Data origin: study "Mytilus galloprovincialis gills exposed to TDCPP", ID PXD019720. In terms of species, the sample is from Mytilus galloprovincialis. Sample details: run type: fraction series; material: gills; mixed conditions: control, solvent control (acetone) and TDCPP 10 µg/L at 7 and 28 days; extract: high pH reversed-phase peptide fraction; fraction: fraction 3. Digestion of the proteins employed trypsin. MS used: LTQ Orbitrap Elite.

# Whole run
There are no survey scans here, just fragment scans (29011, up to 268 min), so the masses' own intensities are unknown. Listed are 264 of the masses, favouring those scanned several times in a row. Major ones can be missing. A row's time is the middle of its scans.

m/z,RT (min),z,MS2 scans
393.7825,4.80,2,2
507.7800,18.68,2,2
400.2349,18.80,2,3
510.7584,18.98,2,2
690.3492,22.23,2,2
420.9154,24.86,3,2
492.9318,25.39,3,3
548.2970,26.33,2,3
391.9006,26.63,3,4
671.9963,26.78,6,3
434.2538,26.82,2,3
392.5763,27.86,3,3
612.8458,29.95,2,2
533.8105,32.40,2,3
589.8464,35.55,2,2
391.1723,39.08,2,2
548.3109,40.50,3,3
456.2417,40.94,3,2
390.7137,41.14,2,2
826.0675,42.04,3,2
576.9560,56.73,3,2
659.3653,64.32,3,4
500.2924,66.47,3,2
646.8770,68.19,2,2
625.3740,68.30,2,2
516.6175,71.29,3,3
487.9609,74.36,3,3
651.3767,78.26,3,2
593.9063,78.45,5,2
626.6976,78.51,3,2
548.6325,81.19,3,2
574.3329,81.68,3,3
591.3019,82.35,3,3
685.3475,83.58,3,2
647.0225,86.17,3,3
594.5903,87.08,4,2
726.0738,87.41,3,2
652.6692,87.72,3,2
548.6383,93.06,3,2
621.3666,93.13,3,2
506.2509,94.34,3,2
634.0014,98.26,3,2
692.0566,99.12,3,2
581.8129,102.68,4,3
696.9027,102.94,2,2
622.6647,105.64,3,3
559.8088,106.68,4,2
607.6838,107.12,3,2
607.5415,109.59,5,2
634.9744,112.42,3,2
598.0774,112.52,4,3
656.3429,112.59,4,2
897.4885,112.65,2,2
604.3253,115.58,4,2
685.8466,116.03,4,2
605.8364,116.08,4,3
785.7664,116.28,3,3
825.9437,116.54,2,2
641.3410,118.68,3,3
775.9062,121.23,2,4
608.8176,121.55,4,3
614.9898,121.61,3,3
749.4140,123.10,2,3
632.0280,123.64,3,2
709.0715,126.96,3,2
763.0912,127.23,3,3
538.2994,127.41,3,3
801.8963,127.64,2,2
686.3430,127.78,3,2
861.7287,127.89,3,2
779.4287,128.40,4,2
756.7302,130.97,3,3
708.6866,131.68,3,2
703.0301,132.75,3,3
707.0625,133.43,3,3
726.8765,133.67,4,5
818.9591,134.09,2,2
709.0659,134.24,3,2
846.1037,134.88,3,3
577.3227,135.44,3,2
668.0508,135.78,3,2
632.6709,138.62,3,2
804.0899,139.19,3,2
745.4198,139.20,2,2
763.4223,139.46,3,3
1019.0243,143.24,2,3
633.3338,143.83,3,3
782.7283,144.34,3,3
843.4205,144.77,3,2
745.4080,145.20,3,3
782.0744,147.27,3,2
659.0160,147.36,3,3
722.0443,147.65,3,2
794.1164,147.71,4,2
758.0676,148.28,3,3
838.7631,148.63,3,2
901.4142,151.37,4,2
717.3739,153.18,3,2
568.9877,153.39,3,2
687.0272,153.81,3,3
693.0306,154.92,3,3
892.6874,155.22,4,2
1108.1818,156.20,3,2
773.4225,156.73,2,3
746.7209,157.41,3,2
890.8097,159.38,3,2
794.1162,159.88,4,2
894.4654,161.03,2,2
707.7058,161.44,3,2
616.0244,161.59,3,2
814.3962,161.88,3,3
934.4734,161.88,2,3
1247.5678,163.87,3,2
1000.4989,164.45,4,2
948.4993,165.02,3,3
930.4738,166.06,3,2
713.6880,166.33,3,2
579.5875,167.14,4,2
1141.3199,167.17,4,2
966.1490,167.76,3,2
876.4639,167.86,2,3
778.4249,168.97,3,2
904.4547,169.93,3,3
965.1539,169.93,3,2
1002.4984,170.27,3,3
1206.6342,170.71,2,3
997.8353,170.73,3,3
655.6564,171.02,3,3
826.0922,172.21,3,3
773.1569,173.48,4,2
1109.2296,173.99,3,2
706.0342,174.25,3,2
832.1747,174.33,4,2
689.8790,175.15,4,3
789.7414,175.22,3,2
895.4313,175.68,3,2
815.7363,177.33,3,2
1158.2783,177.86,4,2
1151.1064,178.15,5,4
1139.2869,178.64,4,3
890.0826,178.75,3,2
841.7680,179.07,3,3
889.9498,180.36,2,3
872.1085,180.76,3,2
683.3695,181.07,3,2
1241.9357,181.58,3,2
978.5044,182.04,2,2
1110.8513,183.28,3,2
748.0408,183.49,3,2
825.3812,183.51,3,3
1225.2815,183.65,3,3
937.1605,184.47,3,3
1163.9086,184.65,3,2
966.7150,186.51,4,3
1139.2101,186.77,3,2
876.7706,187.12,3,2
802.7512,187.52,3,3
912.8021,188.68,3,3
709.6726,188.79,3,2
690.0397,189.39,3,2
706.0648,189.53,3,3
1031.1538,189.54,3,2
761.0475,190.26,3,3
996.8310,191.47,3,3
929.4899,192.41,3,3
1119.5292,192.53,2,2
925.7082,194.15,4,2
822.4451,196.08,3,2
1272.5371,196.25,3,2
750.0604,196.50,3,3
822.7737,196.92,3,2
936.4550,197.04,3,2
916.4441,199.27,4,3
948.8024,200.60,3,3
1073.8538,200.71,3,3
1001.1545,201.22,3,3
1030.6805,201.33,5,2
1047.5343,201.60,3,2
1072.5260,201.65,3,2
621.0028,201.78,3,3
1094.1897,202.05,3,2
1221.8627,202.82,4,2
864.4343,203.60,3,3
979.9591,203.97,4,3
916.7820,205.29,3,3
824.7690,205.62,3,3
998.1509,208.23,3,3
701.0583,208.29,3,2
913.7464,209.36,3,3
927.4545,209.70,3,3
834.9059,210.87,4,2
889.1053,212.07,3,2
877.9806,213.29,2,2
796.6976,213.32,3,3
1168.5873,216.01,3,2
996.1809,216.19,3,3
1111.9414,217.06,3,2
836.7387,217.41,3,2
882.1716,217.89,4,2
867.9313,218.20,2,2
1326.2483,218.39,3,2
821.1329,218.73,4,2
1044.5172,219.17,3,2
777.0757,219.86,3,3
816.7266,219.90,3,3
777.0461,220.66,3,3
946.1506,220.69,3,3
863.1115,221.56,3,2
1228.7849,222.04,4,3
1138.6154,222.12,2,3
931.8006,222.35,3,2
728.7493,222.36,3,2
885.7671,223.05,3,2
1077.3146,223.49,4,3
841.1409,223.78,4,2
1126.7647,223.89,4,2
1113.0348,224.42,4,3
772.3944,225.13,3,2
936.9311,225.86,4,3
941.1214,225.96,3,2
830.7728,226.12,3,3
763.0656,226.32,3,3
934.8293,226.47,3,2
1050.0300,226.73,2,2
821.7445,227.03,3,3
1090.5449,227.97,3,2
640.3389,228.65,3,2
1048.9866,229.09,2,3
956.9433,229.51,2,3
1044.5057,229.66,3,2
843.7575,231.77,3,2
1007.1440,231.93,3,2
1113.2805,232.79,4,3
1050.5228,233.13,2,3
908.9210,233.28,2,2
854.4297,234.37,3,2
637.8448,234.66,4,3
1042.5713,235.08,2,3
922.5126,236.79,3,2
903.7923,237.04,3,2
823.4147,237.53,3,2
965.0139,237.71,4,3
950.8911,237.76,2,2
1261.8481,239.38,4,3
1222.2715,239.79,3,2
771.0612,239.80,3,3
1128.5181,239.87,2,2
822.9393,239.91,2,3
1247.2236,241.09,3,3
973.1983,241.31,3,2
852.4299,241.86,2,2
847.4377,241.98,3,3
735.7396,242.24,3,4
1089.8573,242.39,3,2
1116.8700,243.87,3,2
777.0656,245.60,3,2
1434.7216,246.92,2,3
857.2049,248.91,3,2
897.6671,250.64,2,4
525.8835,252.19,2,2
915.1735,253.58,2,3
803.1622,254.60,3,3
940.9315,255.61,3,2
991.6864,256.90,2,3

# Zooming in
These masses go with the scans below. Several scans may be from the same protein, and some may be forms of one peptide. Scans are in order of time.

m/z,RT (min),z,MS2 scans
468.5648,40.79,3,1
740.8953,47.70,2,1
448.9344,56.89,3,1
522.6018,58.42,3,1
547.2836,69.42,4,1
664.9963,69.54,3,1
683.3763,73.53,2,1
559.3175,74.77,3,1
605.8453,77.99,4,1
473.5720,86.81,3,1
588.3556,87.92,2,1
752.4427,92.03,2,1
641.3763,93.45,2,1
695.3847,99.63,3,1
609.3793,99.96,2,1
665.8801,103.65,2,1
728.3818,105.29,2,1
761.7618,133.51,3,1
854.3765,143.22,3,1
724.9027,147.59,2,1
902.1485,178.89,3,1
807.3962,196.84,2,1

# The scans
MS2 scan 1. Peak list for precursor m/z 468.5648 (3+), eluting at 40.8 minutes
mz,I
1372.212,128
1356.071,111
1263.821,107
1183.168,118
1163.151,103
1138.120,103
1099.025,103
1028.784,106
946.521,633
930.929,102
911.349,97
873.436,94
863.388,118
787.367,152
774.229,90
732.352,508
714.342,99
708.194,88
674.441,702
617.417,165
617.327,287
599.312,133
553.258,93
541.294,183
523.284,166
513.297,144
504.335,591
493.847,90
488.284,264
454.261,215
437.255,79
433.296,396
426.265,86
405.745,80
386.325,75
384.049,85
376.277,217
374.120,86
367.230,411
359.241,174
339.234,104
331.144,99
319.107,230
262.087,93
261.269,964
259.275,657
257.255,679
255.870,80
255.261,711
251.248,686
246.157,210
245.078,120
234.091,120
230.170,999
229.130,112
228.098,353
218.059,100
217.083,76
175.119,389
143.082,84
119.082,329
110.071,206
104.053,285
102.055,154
Candidate peptides:
1. [TMT6plex]-HSSMDEEIAR [99%]
From: SHSP domain-containing protein (MGAL_10B047639, A0A8B6BF70)
Fragment ions:
  102.06 immonium E
  104.05 immonium M
  110.07 immonium H
  175.12 y1
  229.13 y2-NH3
  230.17 cleaved tag
  246.16 y2
  339.23 a1
  359.24 y3
  367.23 b1
  374.12 int(DEE)
  426.27 a2
  454.26 b2
  488.28 y4
  513.30 a3
  523.28 b3-H2O
  541.29 b3
  599.31 y5-H2O
  617.33 y5
  714.34 y6-H2O
  732.35 y6
  787.37 b5
  863.39 y7

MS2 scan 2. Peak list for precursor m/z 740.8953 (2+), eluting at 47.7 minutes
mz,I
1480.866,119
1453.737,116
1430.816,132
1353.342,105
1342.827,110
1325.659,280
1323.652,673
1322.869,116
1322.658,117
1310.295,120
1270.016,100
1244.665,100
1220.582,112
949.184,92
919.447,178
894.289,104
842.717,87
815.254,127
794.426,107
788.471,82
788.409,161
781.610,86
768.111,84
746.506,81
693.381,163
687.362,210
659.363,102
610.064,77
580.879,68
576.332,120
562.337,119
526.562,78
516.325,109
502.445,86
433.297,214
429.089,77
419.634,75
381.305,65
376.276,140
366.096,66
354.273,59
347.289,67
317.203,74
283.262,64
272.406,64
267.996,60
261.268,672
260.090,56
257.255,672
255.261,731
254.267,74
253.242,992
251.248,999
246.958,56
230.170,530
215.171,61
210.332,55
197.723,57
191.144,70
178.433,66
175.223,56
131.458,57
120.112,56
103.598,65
Candidate peptides:
1. [TMT6plex]-SQNQTMEGK[TMT6plex] [90%]
From: Uncharacterized protein (MGAL_10B076897, A0A8B6DI09)
Fragment ions:
  230.17 cleaved tag
  317.20 b1
  376.28 y1
  433.30 y2
  562.34 y3
  659.36 a4
  687.36 b4
  693.38 y4
  788.41 b5
  794.43 y5
  919.45 b6

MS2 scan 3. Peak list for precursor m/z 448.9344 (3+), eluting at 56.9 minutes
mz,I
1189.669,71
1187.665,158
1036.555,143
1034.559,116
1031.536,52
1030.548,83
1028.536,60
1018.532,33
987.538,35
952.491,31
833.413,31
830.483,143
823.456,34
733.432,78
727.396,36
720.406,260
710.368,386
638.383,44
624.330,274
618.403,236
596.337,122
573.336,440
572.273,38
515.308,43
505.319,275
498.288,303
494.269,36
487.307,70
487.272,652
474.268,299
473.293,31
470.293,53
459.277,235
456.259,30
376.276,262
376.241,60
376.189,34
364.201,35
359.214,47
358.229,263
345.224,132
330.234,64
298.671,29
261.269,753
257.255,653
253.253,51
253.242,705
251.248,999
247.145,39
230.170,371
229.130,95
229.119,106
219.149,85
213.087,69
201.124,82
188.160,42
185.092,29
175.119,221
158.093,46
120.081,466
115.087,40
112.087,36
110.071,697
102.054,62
Candidate peptides:
1. [TMT6plex]-ERPDLEK[TMT6plex] [99%]
From: Dynein heavy chain, axonemal (MGAL_10B063050, A0A8B6DPS1)
Fragment ions:
  102.05 immonium E
  112.09 immonium R-NH3
  230.17 cleaved tag
  359.21 b1
  364.20 b4^2
  376.28 y1
  487.31 y2-H2O
  498.29 b2-NH3
  505.32 y2
  618.40 y3
  710.37 b4-NH3
  727.40 b4
  733.43 y4
  823.46 b5-NH3
  830.48 y5
  952.49 b6-NH3

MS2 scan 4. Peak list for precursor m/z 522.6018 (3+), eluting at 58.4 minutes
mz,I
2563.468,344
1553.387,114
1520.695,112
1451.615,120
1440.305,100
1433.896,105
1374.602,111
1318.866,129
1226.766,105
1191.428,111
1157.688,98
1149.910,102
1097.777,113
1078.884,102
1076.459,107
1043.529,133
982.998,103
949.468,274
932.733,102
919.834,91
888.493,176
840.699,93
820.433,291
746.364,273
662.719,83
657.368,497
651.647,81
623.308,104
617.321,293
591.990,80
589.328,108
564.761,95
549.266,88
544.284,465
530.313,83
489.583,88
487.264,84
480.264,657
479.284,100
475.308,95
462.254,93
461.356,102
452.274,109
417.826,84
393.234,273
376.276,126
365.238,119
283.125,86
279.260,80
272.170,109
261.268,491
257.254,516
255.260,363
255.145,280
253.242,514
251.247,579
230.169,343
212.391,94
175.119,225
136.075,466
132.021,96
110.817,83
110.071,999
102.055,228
Candidate peptides:
1. [TMT6plex]-YSHEYLGNTPR [99%]
From: Dynein heavy chain, axonemal (MGAL_10B063050, A0A8B6DPS1)
Fragment ions:
  102.06 immonium E
  110.07 immonium H
  136.08 immonium Y
  175.12 y1
  230.17 cleaved tag
  255.15 y2-NH3
  272.17 y2
  365.24 a1
  393.23 b1
  452.27 a2
  462.25 b2-H2O
  480.26 b2
  487.26 y4
  544.28 y5
  589.33 a3
  617.32 b3
  657.37 y6
  746.36 b4
  820.43 y7
  949.47 y8

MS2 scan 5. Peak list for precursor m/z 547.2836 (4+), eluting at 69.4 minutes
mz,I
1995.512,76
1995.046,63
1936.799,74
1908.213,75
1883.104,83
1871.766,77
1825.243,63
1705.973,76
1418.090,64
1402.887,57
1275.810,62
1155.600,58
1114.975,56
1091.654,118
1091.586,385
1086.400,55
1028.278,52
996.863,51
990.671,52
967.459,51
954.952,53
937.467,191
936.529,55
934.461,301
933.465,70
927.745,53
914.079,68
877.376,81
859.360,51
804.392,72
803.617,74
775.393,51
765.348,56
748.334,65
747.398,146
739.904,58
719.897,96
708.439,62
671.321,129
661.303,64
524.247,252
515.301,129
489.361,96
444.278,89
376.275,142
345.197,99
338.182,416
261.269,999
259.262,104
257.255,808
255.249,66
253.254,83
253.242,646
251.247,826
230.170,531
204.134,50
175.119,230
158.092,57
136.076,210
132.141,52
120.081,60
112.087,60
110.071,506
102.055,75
Candidate peptides:
1. [TMT6plex]-K[TMT6plex]LETYSEESHADYR [90%]
From: a variant or close relative of Dynein heavy chain, axonemal (MGAL_10B063050, A0A8B6DPS1)
Fragment ions:
  102.06 immonium E
  110.07 immonium H
  112.09 immonium R-NH3
  136.08 immonium Y
  158.09 y1-NH3
  175.12 y1
  230.17 cleaved tag
  338.18 y2
  524.25 y4
  661.30 y5
  719.90 b8^2
  748.33 y6
  859.36 y7-H2O
  877.38 y7

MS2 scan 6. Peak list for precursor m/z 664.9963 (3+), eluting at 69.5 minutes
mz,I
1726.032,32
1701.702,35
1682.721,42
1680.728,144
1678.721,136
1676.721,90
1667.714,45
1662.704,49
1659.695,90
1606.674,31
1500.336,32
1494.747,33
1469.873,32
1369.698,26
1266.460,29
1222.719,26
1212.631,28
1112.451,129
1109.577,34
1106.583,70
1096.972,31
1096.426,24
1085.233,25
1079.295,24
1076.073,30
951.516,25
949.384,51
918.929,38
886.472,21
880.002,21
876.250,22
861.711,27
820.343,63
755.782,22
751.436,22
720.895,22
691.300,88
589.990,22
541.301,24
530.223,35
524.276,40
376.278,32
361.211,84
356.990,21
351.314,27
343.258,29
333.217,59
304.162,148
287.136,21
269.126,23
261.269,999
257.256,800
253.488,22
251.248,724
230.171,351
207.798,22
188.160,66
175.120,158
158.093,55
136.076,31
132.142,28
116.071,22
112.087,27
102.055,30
Candidate peptides:
1. [TMT6plex]-MYK[TMT6plex]YEEGSNEER [99%]
From: Transglutaminase 1 (MGAL_10B017019, A0A8B6CK43)
Fragment ions:
  102.06 immonium E
  112.09 immonium R-NH3
  136.08 immonium Y
  158.09 y1-NH3
  175.12 y1
  230.17 cleaved tag
  287.14 y2-NH3
  304.16 y2
  333.22 a1
  361.21 b1
  524.28 b2
  530.22 y4-NH3
  691.30 y6
  820.34 y7
  949.38 y8
  1112.45 y9

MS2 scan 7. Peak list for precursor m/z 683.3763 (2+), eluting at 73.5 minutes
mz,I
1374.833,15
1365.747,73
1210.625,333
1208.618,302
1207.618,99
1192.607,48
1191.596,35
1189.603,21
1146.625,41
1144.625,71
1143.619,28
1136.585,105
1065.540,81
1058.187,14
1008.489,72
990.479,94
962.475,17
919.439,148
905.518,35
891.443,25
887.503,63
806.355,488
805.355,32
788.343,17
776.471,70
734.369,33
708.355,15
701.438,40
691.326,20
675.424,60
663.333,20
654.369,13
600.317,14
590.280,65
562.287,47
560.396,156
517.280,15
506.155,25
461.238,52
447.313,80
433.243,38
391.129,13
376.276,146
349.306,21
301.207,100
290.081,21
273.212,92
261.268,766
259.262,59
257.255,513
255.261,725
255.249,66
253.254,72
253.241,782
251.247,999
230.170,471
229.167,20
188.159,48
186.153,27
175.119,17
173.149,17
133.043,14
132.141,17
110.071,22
Candidate peptides:
1. [TMT6plex]-AC[Carbamidomethyl]ETDLAK[TMT6plex] [99%]
From: Dynein heavy chain, axonemal (MGAL_10B063050, A0A8B6DPS1)
Fragment ions:
  133.04 immonium C(cam)
  230.17 cleaved tag
  273.21 a1
  301.21 b1
  376.28 y1
  391.13 int(C[Carbamidomethyl]ET)
  433.24 a2
  447.31 y2
  461.24 b2
  506.16 int(C[Carbamidomethyl]ETD)
  560.40 y3
  562.29 a3
  590.28 b3
  663.33 a4
  675.42 y4
  691.33 b4
  776.47 y5
  788.34 b5-H2O
  806.36 b5
  887.50 y6-H2O
  891.44 a6
  905.52 y6
  919.44 b6
  962.48 a7
  990.48 b7
  1065.54 y7
  1365.75 p

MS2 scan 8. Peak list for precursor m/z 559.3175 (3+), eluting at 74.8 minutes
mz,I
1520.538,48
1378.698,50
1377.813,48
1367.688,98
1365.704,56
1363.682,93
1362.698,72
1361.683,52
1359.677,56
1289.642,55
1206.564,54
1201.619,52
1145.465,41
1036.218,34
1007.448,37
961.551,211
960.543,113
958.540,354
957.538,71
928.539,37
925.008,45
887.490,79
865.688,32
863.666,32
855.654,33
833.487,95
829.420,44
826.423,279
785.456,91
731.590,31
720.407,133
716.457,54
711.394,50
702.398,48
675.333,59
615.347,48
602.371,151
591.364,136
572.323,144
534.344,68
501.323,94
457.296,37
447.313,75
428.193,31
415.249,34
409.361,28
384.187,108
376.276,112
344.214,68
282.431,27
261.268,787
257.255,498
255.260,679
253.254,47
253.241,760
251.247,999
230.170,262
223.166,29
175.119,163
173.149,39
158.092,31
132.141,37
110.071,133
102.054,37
Candidate peptides:
1. [TMT6plex]-NLDRDIEGSAK[TMT6plex] [99%]
From: Dynein heavy chain, axonemal (MGAL_10B063050, A0A8B6DPS1)
Fragment ions:
  102.05 immonium E
  230.17 cleaved tag
  344.21 b1
  376.28 y1
  447.31 y2
  457.30 b2
  534.34 y3
  572.32 b3
  591.36 y4
  702.40 y5-H2O
  711.39 b4-NH3
  720.41 y5
  826.42 b5-NH3
  833.49 y6

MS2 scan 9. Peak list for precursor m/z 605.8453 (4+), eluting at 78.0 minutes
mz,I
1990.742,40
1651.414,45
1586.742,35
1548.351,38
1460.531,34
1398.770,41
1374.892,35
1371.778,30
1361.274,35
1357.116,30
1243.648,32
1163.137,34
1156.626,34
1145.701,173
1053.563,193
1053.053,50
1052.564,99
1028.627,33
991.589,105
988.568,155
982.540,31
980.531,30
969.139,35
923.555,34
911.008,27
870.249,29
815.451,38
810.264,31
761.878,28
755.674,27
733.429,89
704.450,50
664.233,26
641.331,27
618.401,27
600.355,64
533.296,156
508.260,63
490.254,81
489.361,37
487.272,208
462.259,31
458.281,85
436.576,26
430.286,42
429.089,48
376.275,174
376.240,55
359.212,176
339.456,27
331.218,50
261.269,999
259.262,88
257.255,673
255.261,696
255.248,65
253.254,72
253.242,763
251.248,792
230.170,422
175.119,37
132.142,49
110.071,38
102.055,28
Candidate peptides:
1. [TMT6plex]-EQLTNTEK[TMT6plex]ERDELK[TMT6plex] [90%]
From: Nucleoprotein TPR (MGAL_10B042944, A0A8B6CXG1)
Fragment ions:
  102.06 immonium E
  230.17 cleaved tag
  331.22 a1
  359.21 b1
  376.28 y1
  487.27 b2
  489.36 y2
  600.36 b3
  618.40 y3
  733.43 y4
  815.45 b5
  911.01 y11^2

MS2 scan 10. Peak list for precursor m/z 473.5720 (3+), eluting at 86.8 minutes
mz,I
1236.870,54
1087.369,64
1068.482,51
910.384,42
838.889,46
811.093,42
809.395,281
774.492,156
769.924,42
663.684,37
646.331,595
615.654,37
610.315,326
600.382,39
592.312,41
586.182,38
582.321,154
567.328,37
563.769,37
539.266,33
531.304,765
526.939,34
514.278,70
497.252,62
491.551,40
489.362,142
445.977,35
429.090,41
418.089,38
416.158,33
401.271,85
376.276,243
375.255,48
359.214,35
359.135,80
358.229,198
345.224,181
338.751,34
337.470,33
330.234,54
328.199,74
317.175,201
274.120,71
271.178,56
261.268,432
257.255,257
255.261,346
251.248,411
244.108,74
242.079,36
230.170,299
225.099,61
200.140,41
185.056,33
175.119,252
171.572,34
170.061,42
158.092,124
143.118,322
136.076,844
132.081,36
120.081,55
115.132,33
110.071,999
Candidate peptides:
1. [TMT6plex]-QDHYDWGLR [99%]
From: Dynein heavy chain, axonemal (MGAL_10B063050, A0A8B6DPS1)
Fragment ions:
  110.07 immonium H
  136.08 immonium Y
  158.09 y1-NH3
  175.12 y1
  230.17 cleaved tag
  244.11 int(WG)
  271.18 y2-NH3
  328.20 y3-NH3
  330.23 a1
  345.22 y3
  358.23 b1
  359.14 int(DWG)
  416.16 int(DHY)
  514.28 y4-NH3
  531.30 y4
  582.32 a3
  610.32 b3
  646.33 y5
  809.40 y6

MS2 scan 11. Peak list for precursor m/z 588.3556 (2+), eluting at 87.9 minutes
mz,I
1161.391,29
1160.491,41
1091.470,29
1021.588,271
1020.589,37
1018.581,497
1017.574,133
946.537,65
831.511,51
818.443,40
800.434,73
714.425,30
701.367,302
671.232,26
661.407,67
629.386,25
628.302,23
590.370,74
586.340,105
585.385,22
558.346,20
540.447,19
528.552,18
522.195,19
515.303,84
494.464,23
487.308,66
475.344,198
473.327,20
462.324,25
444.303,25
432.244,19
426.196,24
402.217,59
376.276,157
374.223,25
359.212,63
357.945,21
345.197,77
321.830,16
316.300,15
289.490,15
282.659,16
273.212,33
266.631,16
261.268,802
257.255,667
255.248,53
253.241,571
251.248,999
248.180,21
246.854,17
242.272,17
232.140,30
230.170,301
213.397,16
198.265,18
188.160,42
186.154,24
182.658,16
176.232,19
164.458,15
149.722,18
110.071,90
Candidate peptides:
1. [TMT6plex]-DGLADVK[TMT6plex] [99%]
From: BTB domain-containing protein (MGAL_10B046751, A0A8B6D188)
Fragment ions:
  230.17 cleaved tag
  345.20 b1
  374.22 a2
  376.28 y1
  402.22 b2
  475.34 y2
  487.31 a3
  515.30 b3
  558.35 a4
  586.34 b4
  590.37 y3
  661.41 y4
  701.37 b5
  800.43 b6
  831.51 y6

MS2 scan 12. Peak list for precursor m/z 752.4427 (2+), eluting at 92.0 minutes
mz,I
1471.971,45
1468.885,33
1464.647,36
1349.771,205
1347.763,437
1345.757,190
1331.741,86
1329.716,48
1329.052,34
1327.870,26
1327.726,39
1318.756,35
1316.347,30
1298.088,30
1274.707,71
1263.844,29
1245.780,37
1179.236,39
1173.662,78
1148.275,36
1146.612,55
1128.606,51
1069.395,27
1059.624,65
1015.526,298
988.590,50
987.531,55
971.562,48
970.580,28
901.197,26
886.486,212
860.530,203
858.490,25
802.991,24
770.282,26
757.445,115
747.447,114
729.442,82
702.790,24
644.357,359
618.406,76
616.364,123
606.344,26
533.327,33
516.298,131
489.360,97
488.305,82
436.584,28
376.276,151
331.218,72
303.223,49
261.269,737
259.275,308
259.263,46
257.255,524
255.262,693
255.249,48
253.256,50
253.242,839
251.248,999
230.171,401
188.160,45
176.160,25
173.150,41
Candidate peptides:
1. [TMT6plex]-IREEEELK[TMT6plex] [50%]
Fragment ions:
  230.17 cleaved tag
  376.28 y1
  489.36 y2
  618.41 y3
  729.44 y4-H2O
  747.45 y4
  757.45 b4
  858.49 a5
  886.49 b5
  987.53 a6
  1015.53 b6
  1128.61 b7

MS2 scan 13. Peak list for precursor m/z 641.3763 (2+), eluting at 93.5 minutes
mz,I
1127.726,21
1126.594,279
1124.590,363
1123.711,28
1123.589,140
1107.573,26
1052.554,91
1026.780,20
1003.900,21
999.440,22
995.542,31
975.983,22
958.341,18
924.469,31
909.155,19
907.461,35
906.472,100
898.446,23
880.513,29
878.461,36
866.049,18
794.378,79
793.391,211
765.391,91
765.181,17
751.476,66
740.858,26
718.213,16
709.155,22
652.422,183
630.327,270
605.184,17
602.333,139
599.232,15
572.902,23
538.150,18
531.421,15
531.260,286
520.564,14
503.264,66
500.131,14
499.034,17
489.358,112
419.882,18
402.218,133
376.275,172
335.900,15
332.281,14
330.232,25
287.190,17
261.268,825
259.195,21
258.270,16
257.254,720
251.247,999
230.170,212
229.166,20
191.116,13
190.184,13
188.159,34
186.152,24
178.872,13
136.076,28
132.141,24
Candidate peptides:
1. [TMT6plex]-GDEVYIK[TMT6plex] [99%]
From: C1q domain-containing protein (MGAL_10B058542, A0A8B6DVP0)
Fragment ions:
  136.08 immonium Y
  230.17 cleaved tag
  259.20 a1
  287.19 b1
  376.28 y1
  402.22 b2
  489.36 y2
  503.26 a3
  531.26 b3
  602.33 a4
  630.33 b4
  652.42 y3
  765.39 a5
  793.39 b5
  906.47 b6

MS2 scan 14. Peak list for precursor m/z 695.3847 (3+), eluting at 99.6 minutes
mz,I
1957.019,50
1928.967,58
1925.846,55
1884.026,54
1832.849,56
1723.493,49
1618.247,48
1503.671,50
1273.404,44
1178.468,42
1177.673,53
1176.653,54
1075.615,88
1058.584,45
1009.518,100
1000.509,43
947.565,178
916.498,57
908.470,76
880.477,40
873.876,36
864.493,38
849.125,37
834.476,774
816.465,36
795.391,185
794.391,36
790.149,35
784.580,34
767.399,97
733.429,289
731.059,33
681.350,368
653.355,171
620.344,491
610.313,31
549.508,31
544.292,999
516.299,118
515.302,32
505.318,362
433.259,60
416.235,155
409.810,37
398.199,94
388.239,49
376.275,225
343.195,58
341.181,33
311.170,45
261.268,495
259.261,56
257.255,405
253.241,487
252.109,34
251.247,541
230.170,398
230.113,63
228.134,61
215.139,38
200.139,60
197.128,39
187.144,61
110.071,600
Candidate peptides:
1. [TMT6plex]-GEQHNLTQITLDEK[TMT6plex] [99%]
From: Uncharacterized protein (MGAL_10B076897, A0A8B6DI09)
Fragment ions:
  110.07 immonium H
  187.14 int(LT-CO)
  197.13 int(LT-H2O)
  200.14 int(NL-CO)
  215.14 int(LT)
  228.13 int(NL)
  230.11 int(TQ)
  230.17 cleaved tag
  252.11 int(HN)
  341.18 b4^2
  343.20 int(LTQ)
  376.28 y1
  388.24 a2
  398.20 b5^2
  416.24 b2
  505.32 y2
  516.30 a3
  544.29 b3
  620.34 y3
  653.36 a4
  681.35 b4
  733.43 y4
  767.40 a5
  795.39 b5
  816.47 y5-H2O
  834.48 y5
  880.48 a6
  908.47 b6
  947.57 y6
  1009.52 b7
  1058.58 y7-NH3
  1075.62 y7
  1176.65 y8

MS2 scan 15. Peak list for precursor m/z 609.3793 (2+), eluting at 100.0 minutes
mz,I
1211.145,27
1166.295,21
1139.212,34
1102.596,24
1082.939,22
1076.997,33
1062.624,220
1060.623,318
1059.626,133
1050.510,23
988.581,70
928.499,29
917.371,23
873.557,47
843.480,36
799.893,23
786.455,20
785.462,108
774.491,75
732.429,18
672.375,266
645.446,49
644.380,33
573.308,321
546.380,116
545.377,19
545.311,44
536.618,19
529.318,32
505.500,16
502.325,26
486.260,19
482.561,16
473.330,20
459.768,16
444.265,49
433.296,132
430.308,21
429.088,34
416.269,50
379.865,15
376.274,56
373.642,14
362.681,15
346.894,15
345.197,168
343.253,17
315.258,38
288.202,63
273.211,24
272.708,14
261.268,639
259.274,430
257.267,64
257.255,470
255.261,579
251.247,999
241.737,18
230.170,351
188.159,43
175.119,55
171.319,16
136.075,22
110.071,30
Candidate peptides:
1. [TMT6plex]-DVEVIGK[TMT6plex] [99%]
From: Dynein heavy chain, axonemal (MGAL_10B063050, A0A8B6DPS1)
Fragment ions:
  230.17 cleaved tag
  345.20 b1
  376.27 y1
  416.27 a2
  433.30 y2
  444.27 b2
  545.31 a3
  546.38 y3
  573.31 b3
  644.38 a4
  645.45 y4
  672.38 b4
  774.49 y5
  785.46 b5
  873.56 y6

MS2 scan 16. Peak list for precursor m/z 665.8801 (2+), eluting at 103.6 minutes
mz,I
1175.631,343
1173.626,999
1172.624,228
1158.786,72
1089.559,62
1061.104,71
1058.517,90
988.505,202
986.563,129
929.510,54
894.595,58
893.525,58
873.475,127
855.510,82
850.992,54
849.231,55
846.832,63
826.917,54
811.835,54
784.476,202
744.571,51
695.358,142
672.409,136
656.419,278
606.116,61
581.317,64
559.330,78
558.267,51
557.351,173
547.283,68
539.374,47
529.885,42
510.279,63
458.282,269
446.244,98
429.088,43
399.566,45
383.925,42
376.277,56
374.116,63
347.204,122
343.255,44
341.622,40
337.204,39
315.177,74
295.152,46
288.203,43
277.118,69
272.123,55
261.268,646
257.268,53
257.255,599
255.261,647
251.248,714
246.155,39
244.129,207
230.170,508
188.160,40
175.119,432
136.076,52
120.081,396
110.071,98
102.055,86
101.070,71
Candidate peptides:
1. [TMT6plex]-LDVVQAETAR [99%]
From: Nucleoprotein TPR (MGAL_10B042944, A0A8B6CXG1)
Fragment ions:
  101.07 immonium Q
  102.06 immonium E
  175.12 y1
  230.17 cleaved tag
  246.16 y2
  343.26 b1
  347.20 y3
  458.28 b2
  547.28 y5
  557.35 b3
  656.42 b4
  784.48 b5
  855.51 b6
  873.48 y8
  988.51 y9

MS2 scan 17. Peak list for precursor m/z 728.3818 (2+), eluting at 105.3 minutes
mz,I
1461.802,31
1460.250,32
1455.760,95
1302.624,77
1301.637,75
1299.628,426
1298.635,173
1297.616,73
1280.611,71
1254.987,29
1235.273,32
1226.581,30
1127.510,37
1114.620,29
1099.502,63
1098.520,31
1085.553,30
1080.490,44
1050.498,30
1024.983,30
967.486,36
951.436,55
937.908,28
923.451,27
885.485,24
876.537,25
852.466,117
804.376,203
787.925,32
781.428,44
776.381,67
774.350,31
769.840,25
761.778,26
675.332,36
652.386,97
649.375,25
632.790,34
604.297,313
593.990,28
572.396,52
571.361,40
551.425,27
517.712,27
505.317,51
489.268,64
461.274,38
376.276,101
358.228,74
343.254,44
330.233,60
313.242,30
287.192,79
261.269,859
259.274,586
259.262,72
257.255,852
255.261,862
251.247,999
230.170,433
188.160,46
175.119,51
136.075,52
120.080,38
Candidate peptides: unknown

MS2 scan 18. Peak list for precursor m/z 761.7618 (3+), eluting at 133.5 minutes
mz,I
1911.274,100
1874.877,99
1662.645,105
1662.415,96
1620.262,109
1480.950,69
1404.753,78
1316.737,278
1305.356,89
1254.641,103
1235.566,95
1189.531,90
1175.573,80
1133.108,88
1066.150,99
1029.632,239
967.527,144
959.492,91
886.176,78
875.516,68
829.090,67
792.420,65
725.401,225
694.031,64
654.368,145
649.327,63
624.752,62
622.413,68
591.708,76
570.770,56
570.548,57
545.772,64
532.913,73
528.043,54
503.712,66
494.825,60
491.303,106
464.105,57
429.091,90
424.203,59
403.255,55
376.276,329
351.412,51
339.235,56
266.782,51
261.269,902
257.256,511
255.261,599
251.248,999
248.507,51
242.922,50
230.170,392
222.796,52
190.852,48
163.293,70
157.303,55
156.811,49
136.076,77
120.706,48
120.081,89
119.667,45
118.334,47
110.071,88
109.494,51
Candidate peptides:
1. [TMT6plex]-DK[TMT6plex]LVDTADLEAYDK[TMT6plex] [90%]
From: Dynein heavy chain, axonemal (MGAL_10B063050, A0A8B6DPS1)
Fragment ions:
  136.08 immonium Y
  230.17 cleaved tag
  376.28 y1
  491.30 y2
  654.37 y3
  725.40 y4
  967.53 y6
  1029.63 b5
  1254.64 y9
  1316.74 b8

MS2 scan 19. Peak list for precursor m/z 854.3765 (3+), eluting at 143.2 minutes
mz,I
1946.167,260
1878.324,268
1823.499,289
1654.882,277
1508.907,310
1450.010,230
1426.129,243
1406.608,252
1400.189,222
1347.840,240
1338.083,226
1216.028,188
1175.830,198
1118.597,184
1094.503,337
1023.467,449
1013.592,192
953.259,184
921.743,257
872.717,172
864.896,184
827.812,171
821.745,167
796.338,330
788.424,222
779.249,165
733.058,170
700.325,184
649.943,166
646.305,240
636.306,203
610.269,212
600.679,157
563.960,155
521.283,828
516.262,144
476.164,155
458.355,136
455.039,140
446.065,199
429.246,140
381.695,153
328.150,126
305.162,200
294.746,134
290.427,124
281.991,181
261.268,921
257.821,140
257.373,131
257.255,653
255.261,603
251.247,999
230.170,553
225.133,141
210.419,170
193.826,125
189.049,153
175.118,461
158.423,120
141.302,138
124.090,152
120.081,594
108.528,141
Candidate peptides:
1. [TMT6plex]-WDDNERDC[Carbamidomethyl]FANIC[Carbamidomethyl]DAQFR [90%]
From: Dynein heavy chain, axonemal (MGAL_10B063050, A0A8B6DPS1)
Fragment ions:
  120.08 immonium F
  175.12 y1
  230.17 cleaved tag
  305.16 y2-NH3
  521.28 y4
  636.31 y5
  646.31 b3
  796.34 y6
  1023.47 y8
  1094.50 y9

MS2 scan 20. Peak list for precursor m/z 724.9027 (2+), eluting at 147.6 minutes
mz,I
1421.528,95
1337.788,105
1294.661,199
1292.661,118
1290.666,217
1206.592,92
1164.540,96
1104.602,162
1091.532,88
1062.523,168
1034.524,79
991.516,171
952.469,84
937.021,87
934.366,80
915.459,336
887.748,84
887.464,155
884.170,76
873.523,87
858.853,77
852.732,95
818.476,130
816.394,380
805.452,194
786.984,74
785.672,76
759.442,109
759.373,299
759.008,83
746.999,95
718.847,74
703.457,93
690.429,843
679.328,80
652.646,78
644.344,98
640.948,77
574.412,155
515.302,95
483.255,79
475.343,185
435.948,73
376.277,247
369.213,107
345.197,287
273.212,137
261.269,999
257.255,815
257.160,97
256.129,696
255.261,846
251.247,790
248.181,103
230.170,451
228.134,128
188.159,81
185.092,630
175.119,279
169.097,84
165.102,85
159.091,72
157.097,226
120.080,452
Candidate peptides:
1. [TMT6plex]-DIGEN[Deamidated]GVFLVR [99%]
From: SH3-domain binding protein 2 (MGAL_10B007738, A0A8B6DLQ6)
Fragment ions:
  120.08 immonium F
  175.12 y1
  230.17 cleaved tag
  257.16 y2-NH3
  345.20 b1
  515.30 b3
  644.34 b4
  690.43 y6
  759.37 b5
  805.45 y7
  816.39 b6
  887.46 a7
  915.46 b7
  991.52 y9
  1062.52 b8
  1104.60 y10

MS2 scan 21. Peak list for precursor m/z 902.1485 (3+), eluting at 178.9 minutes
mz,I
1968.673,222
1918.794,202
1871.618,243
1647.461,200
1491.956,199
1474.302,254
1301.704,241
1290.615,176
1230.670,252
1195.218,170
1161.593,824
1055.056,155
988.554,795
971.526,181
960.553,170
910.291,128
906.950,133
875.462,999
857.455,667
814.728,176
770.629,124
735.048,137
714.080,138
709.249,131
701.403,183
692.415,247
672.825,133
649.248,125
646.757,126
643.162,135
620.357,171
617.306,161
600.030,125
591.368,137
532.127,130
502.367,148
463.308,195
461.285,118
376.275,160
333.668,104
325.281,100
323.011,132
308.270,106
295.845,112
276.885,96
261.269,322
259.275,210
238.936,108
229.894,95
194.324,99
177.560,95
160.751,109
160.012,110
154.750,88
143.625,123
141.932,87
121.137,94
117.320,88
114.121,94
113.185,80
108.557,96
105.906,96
Candidate peptides:
1. [TMT6plex]-AVVSDSSILEALEPEQDTQSK[TMT6plex] [99%]
From: Nuclear pore complex protein Nup210 (MGAL_10B008439, A0A8B6F7I0)
Fragment ions:
  376.28 y1
  463.31 y2
  591.37 y3
  692.42 y4
  701.40 b5
  857.46 b7-H2O
  875.46 b7
  960.55 a8
  988.55 b8
  1161.59 y8
  1230.67 b10
  1290.62 y9
  1301.70 b11

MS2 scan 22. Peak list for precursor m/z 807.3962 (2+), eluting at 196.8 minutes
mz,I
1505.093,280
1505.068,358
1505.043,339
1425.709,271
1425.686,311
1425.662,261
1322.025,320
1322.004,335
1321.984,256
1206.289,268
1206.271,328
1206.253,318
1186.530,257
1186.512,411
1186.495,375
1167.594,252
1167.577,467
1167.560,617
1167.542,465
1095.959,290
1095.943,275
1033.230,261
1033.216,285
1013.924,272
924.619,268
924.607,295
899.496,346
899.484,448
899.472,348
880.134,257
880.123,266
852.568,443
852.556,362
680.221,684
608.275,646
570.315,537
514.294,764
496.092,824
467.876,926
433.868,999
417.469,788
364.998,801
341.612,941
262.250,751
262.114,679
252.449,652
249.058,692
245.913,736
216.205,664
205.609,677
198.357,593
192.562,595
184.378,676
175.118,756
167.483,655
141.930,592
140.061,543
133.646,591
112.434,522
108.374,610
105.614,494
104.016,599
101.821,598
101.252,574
Candidate peptides: no reliable match

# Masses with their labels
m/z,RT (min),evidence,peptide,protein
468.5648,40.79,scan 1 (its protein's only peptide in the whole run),[TMT6plex]-HSSMDEEIAR,SHSP domain-containing protein (A0A8B6BF70) (rests on one peptide)
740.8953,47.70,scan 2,[TMT6plex]-SQNQTMEGK[TMT6plex],Uncharacterized protein (A0A8B6DI09)
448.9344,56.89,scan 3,[TMT6plex]-ERPDLEK[TMT6plex],"Dynein heavy chain, axonemal (A0A8B6DPS1)"
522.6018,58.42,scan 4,[TMT6plex]-YSHEYLGNTPR,"Dynein heavy chain, axonemal (A0A8B6DPS1)"
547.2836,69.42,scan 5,[TMT6plex]-K[TMT6plex]LETYSEESHADYR,"a variant or close relative of Dynein heavy chain, axonemal (A0A8B6DPS1)"
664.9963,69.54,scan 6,[TMT6plex]-MYK[TMT6plex]YEEGSNEER,Transglutaminase 1 (A0A8B6CK43)
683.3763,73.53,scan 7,[TMT6plex]-AC[Carbamidomethyl]ETDLAK[TMT6plex],"Dynein heavy chain, axonemal (A0A8B6DPS1)"
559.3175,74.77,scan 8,[TMT6plex]-NLDRDIEGSAK[TMT6plex],"Dynein heavy chain, axonemal (A0A8B6DPS1)"
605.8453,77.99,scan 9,[TMT6plex]-EQLTNTEK[TMT6plex]ERDELK[TMT6plex],Nucleoprotein TPR (A0A8B6CXG1)
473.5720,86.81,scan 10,[TMT6plex]-QDHYDWGLR,"Dynein heavy chain, axonemal (A0A8B6DPS1)"
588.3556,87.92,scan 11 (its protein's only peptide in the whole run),[TMT6plex]-DGLADVK[TMT6plex],BTB domain-containing protein (A0A8B6D188) (rests on one peptide)
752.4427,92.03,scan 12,[TMT6plex]-IREEEELK[TMT6plex] (uncertain),-
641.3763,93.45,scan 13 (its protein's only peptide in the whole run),[TMT6plex]-GDEVYIK[TMT6plex],C1q domain-containing protein (A0A8B6DVP0) (rests on one peptide)
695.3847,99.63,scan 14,[TMT6plex]-GEQHNLTQITLDEK[TMT6plex],Uncharacterized protein (A0A8B6DI09)
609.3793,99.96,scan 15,[TMT6plex]-DVEVIGK[TMT6plex],"Dynein heavy chain, axonemal (A0A8B6DPS1)"
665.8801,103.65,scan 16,[TMT6plex]-LDVVQAETAR,Nucleoprotein TPR (A0A8B6CXG1)
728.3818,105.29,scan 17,unknown,-
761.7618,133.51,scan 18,[TMT6plex]-DK[TMT6plex]LVDTADLEAYDK[TMT6plex],"Dynein heavy chain, axonemal (A0A8B6DPS1)"
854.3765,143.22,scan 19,[TMT6plex]-WDDNERDC[Carbamidomethyl]FANIC[Carbamidomethyl]DAQFR,"Dynein heavy chain, axonemal (A0A8B6DPS1)"
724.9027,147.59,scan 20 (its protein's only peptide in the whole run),[TMT6plex]-DIGEN[Deamidated]GVFLVR,SH3-domain binding protein 2 (A0A8B6DLQ6) (rests on one peptide)
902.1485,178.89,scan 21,[TMT6plex]-AVVSDSSILEALEPEQDTQSK[TMT6plex],Nuclear pore complex protein Nup210 (A0A8B6F7I0)
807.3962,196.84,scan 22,unknown,-

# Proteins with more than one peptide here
- Scans 2 and 14: 2 peptides of Uncharacterized protein (MGAL_10B076897, A0A8B6DI09). These scans cover residues 270-283 and 499-507 of its 556 residues.
- Scans 3, 4, 5, 7, 8, 10, 15, 18 and 19: 9 peptides of Dynein heavy chain, axonemal (MGAL_10B063050, A0A8B6DPS1) or of its close relatives.
- Scans 9 and 16: 2 peptides of Nucleoprotein TPR (MGAL_10B042944, A0A8B6CXG1). These scans cover residues 1221-1230 and 1502-1515 of its 1517 residues.